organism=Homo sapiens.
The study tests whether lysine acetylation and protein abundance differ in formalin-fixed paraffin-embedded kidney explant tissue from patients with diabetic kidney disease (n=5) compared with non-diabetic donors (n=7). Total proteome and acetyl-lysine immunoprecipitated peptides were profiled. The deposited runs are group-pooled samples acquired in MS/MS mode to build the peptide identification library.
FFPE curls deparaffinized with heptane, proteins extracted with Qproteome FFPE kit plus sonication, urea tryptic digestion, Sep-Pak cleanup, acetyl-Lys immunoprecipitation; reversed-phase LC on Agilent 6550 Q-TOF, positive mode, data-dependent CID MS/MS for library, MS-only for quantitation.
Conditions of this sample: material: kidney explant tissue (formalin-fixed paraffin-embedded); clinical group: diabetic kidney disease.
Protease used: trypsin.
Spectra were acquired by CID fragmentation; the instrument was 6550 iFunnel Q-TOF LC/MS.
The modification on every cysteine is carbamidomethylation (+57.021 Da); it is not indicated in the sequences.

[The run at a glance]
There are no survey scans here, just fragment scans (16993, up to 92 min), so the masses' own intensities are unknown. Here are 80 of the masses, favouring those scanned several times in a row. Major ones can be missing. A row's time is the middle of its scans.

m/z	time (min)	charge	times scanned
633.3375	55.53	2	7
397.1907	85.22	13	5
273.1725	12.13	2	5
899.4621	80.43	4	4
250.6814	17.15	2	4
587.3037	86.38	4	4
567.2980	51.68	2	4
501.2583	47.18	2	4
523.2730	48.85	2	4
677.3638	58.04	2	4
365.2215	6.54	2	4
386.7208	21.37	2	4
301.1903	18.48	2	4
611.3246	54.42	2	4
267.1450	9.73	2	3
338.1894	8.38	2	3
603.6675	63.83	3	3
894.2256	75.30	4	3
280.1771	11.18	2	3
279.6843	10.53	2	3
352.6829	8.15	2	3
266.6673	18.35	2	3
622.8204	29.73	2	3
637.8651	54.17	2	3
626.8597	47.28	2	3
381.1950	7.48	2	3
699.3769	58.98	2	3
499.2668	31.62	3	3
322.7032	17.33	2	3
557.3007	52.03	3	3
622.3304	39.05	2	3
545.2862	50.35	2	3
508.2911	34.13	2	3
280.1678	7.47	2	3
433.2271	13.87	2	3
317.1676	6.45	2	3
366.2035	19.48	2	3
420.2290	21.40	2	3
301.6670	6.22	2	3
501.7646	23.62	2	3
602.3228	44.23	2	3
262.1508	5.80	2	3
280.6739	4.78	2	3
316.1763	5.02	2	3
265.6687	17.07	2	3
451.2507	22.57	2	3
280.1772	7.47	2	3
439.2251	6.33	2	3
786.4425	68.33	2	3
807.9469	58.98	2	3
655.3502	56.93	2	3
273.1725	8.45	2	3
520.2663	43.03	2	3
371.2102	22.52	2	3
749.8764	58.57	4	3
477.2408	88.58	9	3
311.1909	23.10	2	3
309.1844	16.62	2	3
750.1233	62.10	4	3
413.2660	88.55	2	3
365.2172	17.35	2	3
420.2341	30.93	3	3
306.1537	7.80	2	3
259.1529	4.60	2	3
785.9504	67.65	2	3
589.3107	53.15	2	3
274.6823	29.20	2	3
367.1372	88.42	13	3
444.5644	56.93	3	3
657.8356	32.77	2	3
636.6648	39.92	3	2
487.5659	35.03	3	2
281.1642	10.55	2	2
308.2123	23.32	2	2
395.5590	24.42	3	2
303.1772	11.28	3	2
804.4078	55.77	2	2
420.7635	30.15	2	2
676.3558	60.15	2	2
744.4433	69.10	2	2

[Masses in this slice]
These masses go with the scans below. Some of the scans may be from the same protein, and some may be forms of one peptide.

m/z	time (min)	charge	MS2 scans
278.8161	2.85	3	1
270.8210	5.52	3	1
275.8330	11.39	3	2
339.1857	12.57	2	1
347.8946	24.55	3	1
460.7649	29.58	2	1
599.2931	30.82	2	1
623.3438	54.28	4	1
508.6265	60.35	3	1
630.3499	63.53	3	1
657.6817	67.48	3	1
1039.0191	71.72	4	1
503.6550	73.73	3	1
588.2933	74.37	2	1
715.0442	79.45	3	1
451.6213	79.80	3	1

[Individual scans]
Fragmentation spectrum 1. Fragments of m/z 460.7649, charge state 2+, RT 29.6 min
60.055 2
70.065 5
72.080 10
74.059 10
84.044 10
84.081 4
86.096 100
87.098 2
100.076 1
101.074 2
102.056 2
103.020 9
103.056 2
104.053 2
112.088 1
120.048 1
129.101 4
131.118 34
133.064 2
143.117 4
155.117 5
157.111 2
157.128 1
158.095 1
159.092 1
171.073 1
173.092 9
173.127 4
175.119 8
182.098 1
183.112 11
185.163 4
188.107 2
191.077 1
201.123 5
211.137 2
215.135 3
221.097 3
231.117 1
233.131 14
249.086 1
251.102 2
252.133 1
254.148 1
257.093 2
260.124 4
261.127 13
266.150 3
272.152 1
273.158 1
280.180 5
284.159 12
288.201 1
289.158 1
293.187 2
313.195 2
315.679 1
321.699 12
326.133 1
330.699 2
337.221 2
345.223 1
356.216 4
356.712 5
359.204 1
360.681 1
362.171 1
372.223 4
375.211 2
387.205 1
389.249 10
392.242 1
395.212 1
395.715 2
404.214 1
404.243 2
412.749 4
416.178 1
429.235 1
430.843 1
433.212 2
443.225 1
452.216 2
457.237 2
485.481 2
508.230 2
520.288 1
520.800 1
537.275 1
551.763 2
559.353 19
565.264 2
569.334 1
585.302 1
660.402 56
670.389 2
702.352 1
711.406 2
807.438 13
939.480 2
Assignments: y1 = 175.119, y2 = 288.201, y5 = 559.353, y5++ = 280.180, y6 = 660.402, y6++ = 330.699, b2 = 261.127, b3 = 362.171, b4 = 433.212, y1-NH3 = 158.095, y6-H2O++ = 321.699, a1 = 120.048, a2 = 233.131, internal TA = 173.092, internal SL-CO = 173.127, internal SL-H2O = 183.112, internal SL = 201.123, internal TAS = 260.124, imm T = 74.059, imm L/I = 86.096, imm M = 104.053, imm R-NH3 = 112.088, imm L/I isotope = 87.098
Interpretation: M[+15.9949]LTASLLR (prob. 0.85)
Source protein: T cell receptor alpha variable 19 (TRAV19, A0A0A6YYK7)

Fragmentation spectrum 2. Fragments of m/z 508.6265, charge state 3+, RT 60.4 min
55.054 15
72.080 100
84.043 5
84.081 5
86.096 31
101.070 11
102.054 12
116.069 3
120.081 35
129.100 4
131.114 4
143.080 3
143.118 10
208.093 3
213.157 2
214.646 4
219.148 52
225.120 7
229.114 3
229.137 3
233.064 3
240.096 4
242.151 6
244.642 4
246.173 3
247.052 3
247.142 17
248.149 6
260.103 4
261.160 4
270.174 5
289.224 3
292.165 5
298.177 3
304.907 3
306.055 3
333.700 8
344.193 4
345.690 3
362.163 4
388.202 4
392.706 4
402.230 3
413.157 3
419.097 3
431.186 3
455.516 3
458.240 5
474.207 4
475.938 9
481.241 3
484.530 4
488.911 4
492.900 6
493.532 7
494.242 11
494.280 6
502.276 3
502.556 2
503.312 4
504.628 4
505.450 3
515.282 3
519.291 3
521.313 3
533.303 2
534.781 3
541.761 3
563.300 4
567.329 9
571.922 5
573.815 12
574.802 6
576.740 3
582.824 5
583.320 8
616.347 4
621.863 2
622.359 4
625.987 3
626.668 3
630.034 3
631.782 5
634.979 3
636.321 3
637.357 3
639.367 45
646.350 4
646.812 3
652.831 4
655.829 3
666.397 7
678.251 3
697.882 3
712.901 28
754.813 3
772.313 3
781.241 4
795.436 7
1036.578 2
Assignments: y2 = 289.224, y4 = 567.329, y5 = 666.397, y5++ = 333.700, y6 = 795.436, y8 = 1036.578, y9++ = 582.824, y10++ = 639.367, y11++ = 712.901, b2 = 247.142, b5 = 616.347, y1-H2O = 129.100, y9-H2O++ = 573.815, b2-H2O = 229.137, a2 = 219.148, internal LQ = 242.151, internal FL = 261.160, imm V = 72.080, imm E-H2O = 84.043, imm K-NH3 = 84.081, imm L/I = 86.096, imm Q = 101.070, imm E = 102.054, imm F = 120.081
Interpretation: VFLQQLEVFMK[+14.0157]K (prob. 0.70); else VFLQQLEVFMKK[+14.0157] (prob. 0.20)
The peaks do not settle the modification site.
Source protein: Betaine--homocysteine S-methyltransferase 1 (BHMT, Q93088)

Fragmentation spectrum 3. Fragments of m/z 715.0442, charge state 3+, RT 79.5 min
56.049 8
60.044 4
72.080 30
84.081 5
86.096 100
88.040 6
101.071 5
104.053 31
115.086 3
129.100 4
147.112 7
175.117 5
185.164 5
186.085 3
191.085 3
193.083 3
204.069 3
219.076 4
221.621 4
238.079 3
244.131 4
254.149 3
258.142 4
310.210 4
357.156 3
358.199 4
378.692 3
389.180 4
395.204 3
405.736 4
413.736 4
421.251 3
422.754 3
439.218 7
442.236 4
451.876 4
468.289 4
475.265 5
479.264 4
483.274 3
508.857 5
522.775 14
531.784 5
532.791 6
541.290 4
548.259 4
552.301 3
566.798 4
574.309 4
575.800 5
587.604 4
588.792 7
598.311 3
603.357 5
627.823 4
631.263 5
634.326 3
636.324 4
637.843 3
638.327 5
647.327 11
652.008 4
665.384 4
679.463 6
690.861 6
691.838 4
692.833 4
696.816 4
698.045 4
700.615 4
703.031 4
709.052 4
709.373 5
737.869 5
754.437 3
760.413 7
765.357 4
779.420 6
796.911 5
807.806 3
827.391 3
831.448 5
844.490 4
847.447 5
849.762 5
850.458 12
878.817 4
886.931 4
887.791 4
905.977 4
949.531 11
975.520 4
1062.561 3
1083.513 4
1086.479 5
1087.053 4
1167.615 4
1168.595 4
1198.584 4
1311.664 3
Assignments: y1 = 147.112, y3 = 439.218, y4 = 552.301, y5 = 665.384, y6 = 779.420, y7 = 850.458, y8 = 949.531, y8++ = 475.265, y10 = 1167.615, b7 = 844.490, b7++ = 422.754, b8 = 975.520, b9 = 1062.561, b9++ = 531.784, y1-H2O = 129.100, y2-H2O = 258.142, y10-NH3++ = 575.800, b8-H2O++ = 479.264, b9-H2O++ = 522.775, b10-NH3++ = 588.792, b11-NH3++ = 638.327, a1 = 101.071, internal AN = 186.085, imm S = 60.044, imm V = 72.080, imm K-NH3 = 84.081, imm L/I = 86.096, imm M = 104.053
Interpretation: QIKPYTLMSMVANLLYEK via the M+1 peak (prob. 0.25)
Source protein: Proteasome subunit beta type-3 (PSMB3, P49720), if the peptide is right

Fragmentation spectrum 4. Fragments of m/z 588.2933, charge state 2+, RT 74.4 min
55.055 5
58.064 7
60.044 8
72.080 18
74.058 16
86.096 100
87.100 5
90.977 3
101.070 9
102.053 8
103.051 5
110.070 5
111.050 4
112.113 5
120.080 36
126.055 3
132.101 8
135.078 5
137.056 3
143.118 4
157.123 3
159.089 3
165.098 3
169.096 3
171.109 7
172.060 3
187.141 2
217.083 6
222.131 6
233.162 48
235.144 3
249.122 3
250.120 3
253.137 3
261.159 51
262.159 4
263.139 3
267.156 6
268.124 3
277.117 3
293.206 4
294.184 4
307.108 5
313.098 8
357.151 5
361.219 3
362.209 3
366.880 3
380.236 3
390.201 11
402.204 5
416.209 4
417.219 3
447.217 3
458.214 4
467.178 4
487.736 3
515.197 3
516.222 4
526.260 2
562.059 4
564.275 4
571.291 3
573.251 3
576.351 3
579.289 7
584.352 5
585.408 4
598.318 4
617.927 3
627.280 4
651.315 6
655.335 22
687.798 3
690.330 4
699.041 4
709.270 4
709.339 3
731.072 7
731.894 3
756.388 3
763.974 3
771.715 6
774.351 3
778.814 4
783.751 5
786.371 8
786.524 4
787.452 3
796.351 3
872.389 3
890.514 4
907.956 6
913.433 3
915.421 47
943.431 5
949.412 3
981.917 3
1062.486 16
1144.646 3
Assignments: none
Interpretation: unassigned

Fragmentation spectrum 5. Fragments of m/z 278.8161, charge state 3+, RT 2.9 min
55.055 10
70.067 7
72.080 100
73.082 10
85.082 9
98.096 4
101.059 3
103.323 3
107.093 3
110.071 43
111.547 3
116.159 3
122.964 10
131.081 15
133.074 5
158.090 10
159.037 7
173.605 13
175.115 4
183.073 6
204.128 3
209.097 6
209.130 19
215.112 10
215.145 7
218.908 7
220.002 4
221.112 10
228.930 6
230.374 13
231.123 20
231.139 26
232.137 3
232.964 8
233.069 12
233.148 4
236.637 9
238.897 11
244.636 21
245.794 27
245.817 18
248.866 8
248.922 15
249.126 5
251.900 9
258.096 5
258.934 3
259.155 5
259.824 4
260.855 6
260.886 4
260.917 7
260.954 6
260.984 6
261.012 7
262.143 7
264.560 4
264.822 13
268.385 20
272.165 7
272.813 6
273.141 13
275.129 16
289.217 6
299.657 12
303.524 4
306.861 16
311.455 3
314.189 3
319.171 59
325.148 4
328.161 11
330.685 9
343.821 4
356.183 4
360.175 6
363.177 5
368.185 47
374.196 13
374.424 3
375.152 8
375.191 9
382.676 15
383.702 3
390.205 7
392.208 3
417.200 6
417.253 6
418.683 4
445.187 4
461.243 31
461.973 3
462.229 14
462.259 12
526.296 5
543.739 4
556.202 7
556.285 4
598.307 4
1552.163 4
Assignments: y2 = 232.137, y3 = 319.171, y4 = 390.205, y5 = 461.243, y5++ = 231.123, y6 = 598.307, y6++ = 299.657, y7++ = 368.185, y7+++ = 245.794, b3 = 374.196, y1-NH3 = 158.090, y2-NH3 = 215.112, b3-H2O = 356.183, p-H2O+++ = 272.813, p-NH3+++ = 273.141, internal HHAA = 417.200, imm V = 72.080, imm H = 110.071
Interpretation: VHHAASGR (prob. 0.99)
Source protein: Galactose mutarotase (GALM, Q96C23)

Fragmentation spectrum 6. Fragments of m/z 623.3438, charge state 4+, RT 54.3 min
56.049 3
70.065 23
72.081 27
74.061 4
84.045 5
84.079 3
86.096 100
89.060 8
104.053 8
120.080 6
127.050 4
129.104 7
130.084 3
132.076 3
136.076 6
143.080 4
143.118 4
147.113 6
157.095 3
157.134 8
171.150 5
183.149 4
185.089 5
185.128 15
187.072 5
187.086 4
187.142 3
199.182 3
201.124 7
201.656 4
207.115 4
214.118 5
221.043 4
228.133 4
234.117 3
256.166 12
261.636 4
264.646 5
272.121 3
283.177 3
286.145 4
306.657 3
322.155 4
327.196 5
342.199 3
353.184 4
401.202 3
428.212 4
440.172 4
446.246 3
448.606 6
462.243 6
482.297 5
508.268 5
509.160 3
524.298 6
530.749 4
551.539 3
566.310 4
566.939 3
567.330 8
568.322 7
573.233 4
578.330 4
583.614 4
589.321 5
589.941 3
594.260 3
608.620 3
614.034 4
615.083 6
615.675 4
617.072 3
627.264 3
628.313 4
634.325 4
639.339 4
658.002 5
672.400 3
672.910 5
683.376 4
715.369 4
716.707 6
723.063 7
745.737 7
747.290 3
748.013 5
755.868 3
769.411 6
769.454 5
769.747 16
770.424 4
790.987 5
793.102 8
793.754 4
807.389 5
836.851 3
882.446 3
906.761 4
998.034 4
Assignments: none
Interpretation: none found

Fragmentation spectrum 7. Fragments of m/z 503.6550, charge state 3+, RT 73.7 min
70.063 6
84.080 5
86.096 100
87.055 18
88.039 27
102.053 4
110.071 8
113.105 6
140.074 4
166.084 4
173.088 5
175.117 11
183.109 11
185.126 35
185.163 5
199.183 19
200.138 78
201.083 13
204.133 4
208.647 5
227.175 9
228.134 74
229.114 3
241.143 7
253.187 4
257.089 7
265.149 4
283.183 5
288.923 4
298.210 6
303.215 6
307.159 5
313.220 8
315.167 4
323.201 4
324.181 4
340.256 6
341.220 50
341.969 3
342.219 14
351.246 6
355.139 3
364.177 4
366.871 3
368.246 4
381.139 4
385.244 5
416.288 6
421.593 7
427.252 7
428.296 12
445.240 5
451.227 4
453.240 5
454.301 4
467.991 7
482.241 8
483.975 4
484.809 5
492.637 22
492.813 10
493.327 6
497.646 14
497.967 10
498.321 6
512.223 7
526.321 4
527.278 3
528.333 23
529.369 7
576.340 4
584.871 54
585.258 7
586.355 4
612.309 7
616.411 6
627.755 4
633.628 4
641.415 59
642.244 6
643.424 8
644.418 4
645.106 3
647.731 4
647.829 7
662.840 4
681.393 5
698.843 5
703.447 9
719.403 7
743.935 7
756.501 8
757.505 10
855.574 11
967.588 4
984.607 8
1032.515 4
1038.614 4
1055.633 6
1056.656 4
Assignments: y1 = 175.117, y2 = 303.215, y5 = 643.424, y6 = 756.501, y7 = 855.574, y7++ = 428.296, y8 = 984.607, y8++ = 492.813, y9++ = 528.333, y10++ = 584.871, y11++ = 641.415, b2 = 228.134, b3 = 341.220, b4 = 454.301, y8-NH3 = 967.588, y9-NH3 = 1038.614, a1 = 87.055, a2 = 200.138, a3 = 313.220, p-H2O+++ = 497.646, internal LA = 185.126, internal LL = 227.175, internal LLA = 298.210, internal LLL = 340.256, internal LLAE = 427.252, imm K-NH3 = 84.080, imm L/I = 86.096
Interpretation: NLLLAEVINIIKR (prob. 0.99)
Source protein: 4-aminobutyrate aminotransferase, mitochondrial (ABAT, P80404)

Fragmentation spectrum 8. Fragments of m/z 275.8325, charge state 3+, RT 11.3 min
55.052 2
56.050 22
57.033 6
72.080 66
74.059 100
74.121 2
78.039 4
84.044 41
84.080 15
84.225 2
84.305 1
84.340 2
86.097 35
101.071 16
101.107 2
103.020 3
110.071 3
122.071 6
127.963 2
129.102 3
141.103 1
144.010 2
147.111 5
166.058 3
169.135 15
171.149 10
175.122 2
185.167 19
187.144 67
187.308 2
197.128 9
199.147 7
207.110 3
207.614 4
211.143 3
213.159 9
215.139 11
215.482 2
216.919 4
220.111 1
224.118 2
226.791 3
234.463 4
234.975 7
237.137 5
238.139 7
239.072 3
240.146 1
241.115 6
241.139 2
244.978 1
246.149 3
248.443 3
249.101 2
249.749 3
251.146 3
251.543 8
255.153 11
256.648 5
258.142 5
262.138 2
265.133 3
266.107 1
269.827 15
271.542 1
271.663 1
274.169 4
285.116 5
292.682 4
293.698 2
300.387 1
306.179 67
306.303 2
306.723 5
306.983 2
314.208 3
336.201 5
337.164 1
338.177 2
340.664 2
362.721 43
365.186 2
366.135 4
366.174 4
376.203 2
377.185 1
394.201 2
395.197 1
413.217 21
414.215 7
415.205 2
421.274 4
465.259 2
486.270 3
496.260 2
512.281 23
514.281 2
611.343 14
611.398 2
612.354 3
Assignments: y1 = 147.111, y1++ = 74.059, y3 = 413.217, y3++ = 207.110, y4 = 512.281, y4++ = 256.648, y5 = 611.343, y5++ = 306.179, y6++ = 362.721, b2 = 215.139, b3 = 314.208, y1-H2O = 129.102, y2-H2O = 258.142, y3-H2O = 395.197, b2-H2O = 197.128, a2 = 187.144, p-H2O+++ = 269.827, internal LV = 213.159, internal VVH = 336.201, internal VHE = 366.174, imm V = 72.080, imm E-H2O = 84.044, imm K-NH3 = 84.080, imm L/I = 86.097, imm K = 101.107, imm H = 110.071
Interpretation: TLVVHEK (prob. 0.95)
Source protein: Superoxide dismutase [Cu-Zn] (SOD1, P00441)

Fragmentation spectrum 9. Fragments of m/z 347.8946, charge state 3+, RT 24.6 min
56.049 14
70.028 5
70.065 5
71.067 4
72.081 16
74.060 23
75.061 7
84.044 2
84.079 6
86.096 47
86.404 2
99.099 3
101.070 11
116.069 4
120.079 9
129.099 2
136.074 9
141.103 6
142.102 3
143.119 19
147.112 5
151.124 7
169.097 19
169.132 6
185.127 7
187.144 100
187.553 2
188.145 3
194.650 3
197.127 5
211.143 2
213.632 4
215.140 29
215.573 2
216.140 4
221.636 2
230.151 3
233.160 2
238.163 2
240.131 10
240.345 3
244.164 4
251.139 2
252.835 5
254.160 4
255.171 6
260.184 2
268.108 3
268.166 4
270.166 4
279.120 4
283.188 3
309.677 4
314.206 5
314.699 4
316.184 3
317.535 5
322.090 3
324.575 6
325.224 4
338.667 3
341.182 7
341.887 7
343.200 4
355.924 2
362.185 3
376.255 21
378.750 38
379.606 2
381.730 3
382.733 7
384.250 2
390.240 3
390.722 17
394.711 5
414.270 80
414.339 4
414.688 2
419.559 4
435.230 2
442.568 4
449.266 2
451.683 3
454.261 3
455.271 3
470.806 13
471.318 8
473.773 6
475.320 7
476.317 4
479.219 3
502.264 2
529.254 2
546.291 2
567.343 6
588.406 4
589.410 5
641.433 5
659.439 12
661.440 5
Assignments: y1 = 147.112, y1++ = 74.060, y3 = 376.255, y4 = 475.320, y4++ = 238.163, y5 = 588.406, y6 = 659.439, y7++ = 378.750, y7+++ = 252.835, y8++ = 414.270, y9++ = 470.806, y9+++ = 314.206, b2 = 215.140, b5 = 454.261, b6 = 567.343, y6-H2O = 641.433, b2-H2O = 197.127, b3-H2O = 268.166, a2 = 187.144, p-H2O+++ = 341.887, internal AP = 169.097, internal IA = 185.127, internal SK[+14.0157] = 230.151, internal APA = 240.131, imm P = 70.065, imm V = 72.081, imm K-NH3 = 84.079, imm L/I = 86.096
Interpretation: TIAPALVSK[+14.0157]K (prob. 0.85)
Source protein: Alpha-enolase (ENO1, P06733)

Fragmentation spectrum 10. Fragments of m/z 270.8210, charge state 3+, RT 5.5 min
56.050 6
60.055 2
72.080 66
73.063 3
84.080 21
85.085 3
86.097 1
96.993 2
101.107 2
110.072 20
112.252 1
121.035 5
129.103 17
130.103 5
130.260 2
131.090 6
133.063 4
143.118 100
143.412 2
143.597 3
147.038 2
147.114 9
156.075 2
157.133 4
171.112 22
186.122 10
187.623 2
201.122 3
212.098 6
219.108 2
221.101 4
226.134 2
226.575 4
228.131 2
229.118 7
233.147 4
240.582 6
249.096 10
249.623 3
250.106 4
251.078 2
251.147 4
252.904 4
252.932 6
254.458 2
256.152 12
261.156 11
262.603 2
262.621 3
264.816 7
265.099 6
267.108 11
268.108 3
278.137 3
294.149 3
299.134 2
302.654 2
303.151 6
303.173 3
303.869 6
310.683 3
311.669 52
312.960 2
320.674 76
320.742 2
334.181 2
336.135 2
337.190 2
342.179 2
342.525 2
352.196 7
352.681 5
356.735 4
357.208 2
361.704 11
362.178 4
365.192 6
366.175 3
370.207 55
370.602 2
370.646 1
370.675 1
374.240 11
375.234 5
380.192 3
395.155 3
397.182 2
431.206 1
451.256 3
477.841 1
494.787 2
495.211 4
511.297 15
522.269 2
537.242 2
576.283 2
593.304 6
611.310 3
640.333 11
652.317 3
Assignments: y1 = 147.114, y2 = 261.156, y3 = 374.240, y3++ = 187.623, y4 = 511.297, y4++ = 256.152, y5 = 640.333, y5++ = 320.674, y6++ = 370.207, b2 = 171.112, b4++ = 219.108, y1-H2O = 129.103, y3-NH3 = 357.208, y5-H2O++ = 311.669, a2 = 143.118, p-H2O+++ = 264.816, internal VE-CO = 201.122, internal VE = 229.118, internal EH-H2O = 249.096, internal HI = 251.147, internal EH = 267.108, internal EHI-H2O = 362.178, internal HIN = 365.192, internal VEH = 366.175, internal EHI = 380.192, imm V = 72.080, imm K-NH3 = 84.080, imm L/I = 86.097, imm K = 101.107, imm H = 110.072
Interpretation: AVEHINK (prob. 0.99)
Source protein: Alpha-enolase (ENO1, P06733)

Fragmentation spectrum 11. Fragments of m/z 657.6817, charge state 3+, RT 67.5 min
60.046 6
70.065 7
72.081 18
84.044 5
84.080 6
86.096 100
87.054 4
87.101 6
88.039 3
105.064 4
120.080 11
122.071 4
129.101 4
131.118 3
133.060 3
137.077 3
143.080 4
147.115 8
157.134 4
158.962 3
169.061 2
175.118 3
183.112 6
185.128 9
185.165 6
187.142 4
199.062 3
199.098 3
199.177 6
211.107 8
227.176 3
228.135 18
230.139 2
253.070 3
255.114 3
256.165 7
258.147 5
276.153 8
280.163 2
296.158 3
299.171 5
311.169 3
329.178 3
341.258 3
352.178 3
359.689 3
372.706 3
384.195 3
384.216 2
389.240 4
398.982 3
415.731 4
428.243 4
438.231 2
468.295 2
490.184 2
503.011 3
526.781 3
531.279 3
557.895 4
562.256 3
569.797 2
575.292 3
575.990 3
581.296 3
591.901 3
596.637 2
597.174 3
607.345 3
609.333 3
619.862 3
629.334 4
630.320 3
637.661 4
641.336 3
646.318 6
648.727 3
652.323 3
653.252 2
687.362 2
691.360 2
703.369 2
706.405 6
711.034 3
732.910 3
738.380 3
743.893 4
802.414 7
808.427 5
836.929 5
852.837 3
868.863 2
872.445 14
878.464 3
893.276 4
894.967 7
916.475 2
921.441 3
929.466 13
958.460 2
Assignments: y1 = 147.115, y2 = 276.153, y3 = 389.240, y5 = 607.345, y6 = 706.405, y13++ = 687.362, y14++ = 743.893, y15++ = 808.427, y16++ = 836.929, y17++ = 872.445, y18++ = 929.466, b2 = 228.135, b3 = 299.171, y1-H2O = 129.101, y2-H2O = 258.147, b2-NH3 = 211.107, b6-NH3 = 581.296, internal AL-CO = 157.134, internal AL = 185.128, imm V = 72.081, imm E-H2O = 84.044, imm K-NH3 = 84.080, imm L/I = 86.096, imm N = 87.054, imm F = 120.080
Interpretation: LNAGEIVIGDGGFVFALEK, carrying a sodium ion in place of a proton (+21.982 Da) at an undetermined site (prob. 0.90)
Source protein: Betaine--homocysteine S-methyltransferase 1 (BHMT, Q93088)

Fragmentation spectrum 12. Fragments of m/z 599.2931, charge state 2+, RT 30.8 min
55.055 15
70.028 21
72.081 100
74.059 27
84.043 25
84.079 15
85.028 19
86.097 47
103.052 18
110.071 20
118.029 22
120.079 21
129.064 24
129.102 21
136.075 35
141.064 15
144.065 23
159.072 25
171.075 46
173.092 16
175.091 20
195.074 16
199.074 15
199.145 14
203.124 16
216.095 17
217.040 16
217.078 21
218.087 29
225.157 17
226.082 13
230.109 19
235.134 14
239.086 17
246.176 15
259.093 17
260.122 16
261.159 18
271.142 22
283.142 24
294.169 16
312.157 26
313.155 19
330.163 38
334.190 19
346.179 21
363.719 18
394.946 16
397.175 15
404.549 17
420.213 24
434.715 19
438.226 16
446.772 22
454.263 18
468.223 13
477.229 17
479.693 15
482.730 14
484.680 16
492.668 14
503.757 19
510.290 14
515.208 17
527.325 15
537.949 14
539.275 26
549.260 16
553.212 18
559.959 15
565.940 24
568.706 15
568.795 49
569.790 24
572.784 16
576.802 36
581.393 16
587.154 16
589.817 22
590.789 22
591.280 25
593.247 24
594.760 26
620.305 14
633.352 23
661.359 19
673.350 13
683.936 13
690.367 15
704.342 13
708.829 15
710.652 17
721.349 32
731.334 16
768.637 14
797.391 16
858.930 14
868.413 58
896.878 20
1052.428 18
Assignments: y4 = 420.213, y5 = 549.260, y6 = 620.305, y7 = 721.349, y8 = 868.413, y8++ = 434.715, b2 = 217.078, b3 = 330.163, b4 = 477.229, y9-NH3++ = 482.730, b2-H2O = 199.074, b3-H2O = 312.157, p-NH3++ = 590.789, imm T = 74.059, imm E-H2O = 84.043, imm L/I = 86.097, imm F = 120.079
Interpretation: DTLFTAESGTR (prob. 0.99)
Source protein: Collagen alpha-1(XIV) chain (COL14A1, Q05707)

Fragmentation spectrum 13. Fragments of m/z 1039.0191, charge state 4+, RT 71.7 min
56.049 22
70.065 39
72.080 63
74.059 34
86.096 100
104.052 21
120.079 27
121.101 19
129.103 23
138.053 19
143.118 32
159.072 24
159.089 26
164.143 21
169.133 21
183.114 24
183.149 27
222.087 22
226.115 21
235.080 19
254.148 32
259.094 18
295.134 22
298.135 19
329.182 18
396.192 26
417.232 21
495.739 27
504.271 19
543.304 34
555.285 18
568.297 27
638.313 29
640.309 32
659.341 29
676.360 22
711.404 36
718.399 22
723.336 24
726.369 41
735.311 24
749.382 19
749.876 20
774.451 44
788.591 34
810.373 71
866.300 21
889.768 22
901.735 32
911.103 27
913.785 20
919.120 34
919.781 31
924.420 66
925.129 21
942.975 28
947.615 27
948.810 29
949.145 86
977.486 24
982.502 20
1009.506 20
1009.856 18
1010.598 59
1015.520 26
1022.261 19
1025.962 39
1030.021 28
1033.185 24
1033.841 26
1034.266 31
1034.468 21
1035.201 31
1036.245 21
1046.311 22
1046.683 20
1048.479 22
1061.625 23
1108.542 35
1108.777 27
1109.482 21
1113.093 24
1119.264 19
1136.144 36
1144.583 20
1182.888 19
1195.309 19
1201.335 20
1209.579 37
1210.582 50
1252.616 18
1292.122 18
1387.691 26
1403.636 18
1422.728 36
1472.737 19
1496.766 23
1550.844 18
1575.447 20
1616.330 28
Assignments: y6 = 723.336, y7 = 810.373, y8 = 924.420, y10 = 1108.542, y11 = 1209.579, b10++ = 504.271, b14 = 1496.766, b21++ = 1144.583, b26++ = 1387.691, b27+++ = 949.145, b28++ = 1472.737, internal SQL = 329.182, imm P = 70.065, imm V = 72.080, imm T = 74.059, imm L/I = 86.096, imm M = 104.052, imm F = 120.079, y11 isotope = 1210.582
Interpretation: AALPSHVVTMLDNFPTN[+0.9840]LHPMSQLSAAVTALNSESNFAR (prob. 0.30); else AALPSHVVTMLDNFPTNLHPMSQLSAAVTALNSESNFAR via the M+1 peak (prob. 0.25); else AALPSHVVTMLDNFPTNLHPMSQ[+0.9840]LSAAVTALNSESNFAR (prob. 0.15); else AALPSHVVTMLDN[+0.9840]FPTNLHPMSQLSAAVTALNSESNFAR (prob. 0.15)
Source protein: Citrate synthase, mitochondrial (CS, O75390)

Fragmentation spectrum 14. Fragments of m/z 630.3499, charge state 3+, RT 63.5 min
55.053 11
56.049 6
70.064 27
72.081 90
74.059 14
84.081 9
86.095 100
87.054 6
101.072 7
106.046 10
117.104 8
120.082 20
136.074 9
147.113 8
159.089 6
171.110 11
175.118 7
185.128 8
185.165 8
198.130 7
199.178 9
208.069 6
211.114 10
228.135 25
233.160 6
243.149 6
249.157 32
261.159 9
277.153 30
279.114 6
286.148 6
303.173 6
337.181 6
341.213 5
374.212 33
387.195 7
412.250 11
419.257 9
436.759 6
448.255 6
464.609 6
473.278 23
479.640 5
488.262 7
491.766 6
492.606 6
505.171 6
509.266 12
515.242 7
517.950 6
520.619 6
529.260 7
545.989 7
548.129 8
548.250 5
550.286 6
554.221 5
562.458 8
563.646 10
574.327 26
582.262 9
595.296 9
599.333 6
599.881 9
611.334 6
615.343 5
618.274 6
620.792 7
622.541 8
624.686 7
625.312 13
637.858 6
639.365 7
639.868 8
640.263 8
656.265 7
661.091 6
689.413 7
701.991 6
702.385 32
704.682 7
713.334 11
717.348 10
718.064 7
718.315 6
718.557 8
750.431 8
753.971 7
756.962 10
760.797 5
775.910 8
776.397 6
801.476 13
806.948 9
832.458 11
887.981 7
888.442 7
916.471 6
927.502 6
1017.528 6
Assignments: y1 = 175.118, y2 = 303.173, y3 = 374.212, y4 = 473.278, y5 = 574.327, y6 = 702.385, y8 = 916.471, y9 = 1017.528, y9++ = 509.266, y16++ = 806.948, b2 = 277.153, b8 = 801.476, y2-NH3 = 286.148, a2 = 249.157, internal LA = 185.128, internal VQ = 228.135, imm V = 72.081, imm T = 74.059, imm L/I = 86.095, imm Q = 101.072, imm Y = 136.074
Interpretation: LYIGLAGLATDVQTVAQR (prob. 0.99)
Source protein: Proteasome subunit beta type-3 (PSMB3, P49720)

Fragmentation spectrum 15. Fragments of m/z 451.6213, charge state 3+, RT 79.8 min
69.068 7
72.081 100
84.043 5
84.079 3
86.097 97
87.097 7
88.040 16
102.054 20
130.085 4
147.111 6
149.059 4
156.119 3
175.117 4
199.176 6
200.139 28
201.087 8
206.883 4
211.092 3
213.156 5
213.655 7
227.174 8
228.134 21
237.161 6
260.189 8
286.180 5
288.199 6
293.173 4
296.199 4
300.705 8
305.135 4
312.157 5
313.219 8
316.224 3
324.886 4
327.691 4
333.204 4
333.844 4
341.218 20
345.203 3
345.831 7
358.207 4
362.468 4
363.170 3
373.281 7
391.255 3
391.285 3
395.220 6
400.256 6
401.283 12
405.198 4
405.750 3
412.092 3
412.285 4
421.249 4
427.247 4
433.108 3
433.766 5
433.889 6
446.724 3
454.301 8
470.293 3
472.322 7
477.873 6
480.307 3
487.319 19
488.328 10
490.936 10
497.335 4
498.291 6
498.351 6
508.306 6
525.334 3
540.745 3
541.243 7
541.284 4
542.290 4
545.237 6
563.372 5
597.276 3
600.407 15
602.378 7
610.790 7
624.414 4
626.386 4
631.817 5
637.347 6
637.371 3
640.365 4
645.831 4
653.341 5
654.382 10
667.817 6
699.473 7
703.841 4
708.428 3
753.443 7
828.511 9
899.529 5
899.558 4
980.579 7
Relative to scan 7, this peptide measures about 156.10 Da lighter. Recurring here: that scan's b2, b3 and b4. Shifted by that mass: that scan's y2 to 147.111 (y1 here), y5 to 487.319 (y4 here), y6 to 600.407 (y5 here), y7 to 699.473 (y6 here), y8 to 828.511 (y7 here).
Assignments: y1 = 147.111, y3 = 373.281, y4 = 487.319, y5 = 600.407, y5++ = 300.705, y6 = 699.473, y7 = 828.511, y8 = 899.558, y10++ = 563.372, b2 = 228.134, b3 = 341.218, b4 = 454.301, b5 = 525.334, b6 = 654.382, b7 = 753.443, b9 = 980.579, y1-NH3 = 130.085, y4-NH3 = 470.293, y7-H2O++ = 405.750, b5-NH3 = 508.306, b6-NH3 = 637.347, a2 = 200.139, a3 = 313.219, a6 = 626.386, internal AE = 201.087, internal LL = 227.174, imm V = 72.081, imm E-H2O = 84.043, imm L/I = 86.097, imm E = 102.054
Interpretation: NLLLAEVINIIK (prob. 0.99)
Source protein: 4-aminobutyrate aminotransferase, mitochondrial (ABAT, P80404)

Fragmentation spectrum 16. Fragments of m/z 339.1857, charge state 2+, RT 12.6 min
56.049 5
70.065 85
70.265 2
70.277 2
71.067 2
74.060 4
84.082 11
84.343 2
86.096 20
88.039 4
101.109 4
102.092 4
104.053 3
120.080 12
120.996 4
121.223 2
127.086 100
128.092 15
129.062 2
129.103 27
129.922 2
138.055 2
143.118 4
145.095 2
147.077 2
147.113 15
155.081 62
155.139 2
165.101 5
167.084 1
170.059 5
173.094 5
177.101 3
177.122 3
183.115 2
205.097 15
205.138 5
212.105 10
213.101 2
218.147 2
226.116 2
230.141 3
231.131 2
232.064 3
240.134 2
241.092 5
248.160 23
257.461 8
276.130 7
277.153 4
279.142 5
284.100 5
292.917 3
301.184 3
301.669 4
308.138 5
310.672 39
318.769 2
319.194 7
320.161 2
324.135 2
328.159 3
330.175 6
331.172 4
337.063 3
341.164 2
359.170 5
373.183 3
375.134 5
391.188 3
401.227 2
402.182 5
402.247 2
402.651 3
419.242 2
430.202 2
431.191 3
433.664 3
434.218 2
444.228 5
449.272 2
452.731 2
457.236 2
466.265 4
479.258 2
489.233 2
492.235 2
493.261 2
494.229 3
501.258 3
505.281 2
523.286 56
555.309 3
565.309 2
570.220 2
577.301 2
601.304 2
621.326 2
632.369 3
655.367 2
Assignments: y1 = 147.113, y2 = 248.160, y3 = 319.194, y4 = 466.265, y5 = 523.286, y6++ = 310.672, b2 = 155.081, b3 = 212.105, b4 = 359.170, b5 = 430.202, y1-H2O = 129.103, y2-NH3 = 231.131, y3-H2O = 301.184, y5-H2O = 505.281, y6-H2O++ = 301.669, b4-H2O = 341.164, a2 = 127.086, p-H2O++ = 330.175, internal GF-CO = 177.101, internal GF = 205.097, internal FAT = 320.161, internal PGFA = 373.183, imm P = 70.065, imm T = 74.060, imm K-NH3 = 84.082, imm K = 101.109, imm F = 120.080, imm P isotope = 71.067
Interpretation: GPGFATK (prob. 0.99)
Source protein: Fibrillin-1 (FBN1, P35555)

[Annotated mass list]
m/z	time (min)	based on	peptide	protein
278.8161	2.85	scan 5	VHHAASGR	GALM
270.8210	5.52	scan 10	AVEHINK	ENO1
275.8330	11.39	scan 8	TLVVHEK	SOD1
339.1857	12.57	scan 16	GPGFATK	FBN1
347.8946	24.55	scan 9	TIAPALVSK[+14.0157]K	ENO1
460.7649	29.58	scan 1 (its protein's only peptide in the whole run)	M[+15.9949]LTASLLR	TRAV19 (rests on one peptide)
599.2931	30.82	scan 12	DTLFTAESGTR	COL14A1
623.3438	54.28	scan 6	no label	-
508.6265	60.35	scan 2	VFLQQLEVFMK[+14.0157]K (site uncertain)	BHMT
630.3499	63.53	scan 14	LYIGLAGLATDVQTVAQR	PSMB3
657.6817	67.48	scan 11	LNAGEIVIGDGGFVFALEK, carrying a sodium ion in place of a proton (+21.982 Da) at an undetermined site	BHMT
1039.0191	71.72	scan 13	AALPSHVVTMLDNFPTN[+0.9840]LHPMSQLSAAVTALNSESNFAR (modification uncertain)	CS
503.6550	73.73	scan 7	NLLLAEVINIIKR	ABAT
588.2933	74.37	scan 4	no label	-
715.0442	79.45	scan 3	QIKPYTLMSMVANLLYEK via the M+1 peak (only a guess)	PSMB3, if the peptide is right
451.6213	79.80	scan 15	NLLLAEVINIIK	ABAT

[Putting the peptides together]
- Scans 2 and 11: 2 peptides of Betaine--homocysteine S-methyltransferase 1 (BHMT, Q93088). These scans cover residues 17-35 and 140-151 of its 406 residues.
- Scans 7 and 15: 2 peptides of 4-aminobutyrate aminotransferase, mitochondrial (ABAT, P80404). These scans cover residues 389-401 of its 500 residues.
- Scans 9 and 10: 2 peptides of Alpha-enolase (ENO1, P06733). These scans cover residues 65-81 of its 434 residues.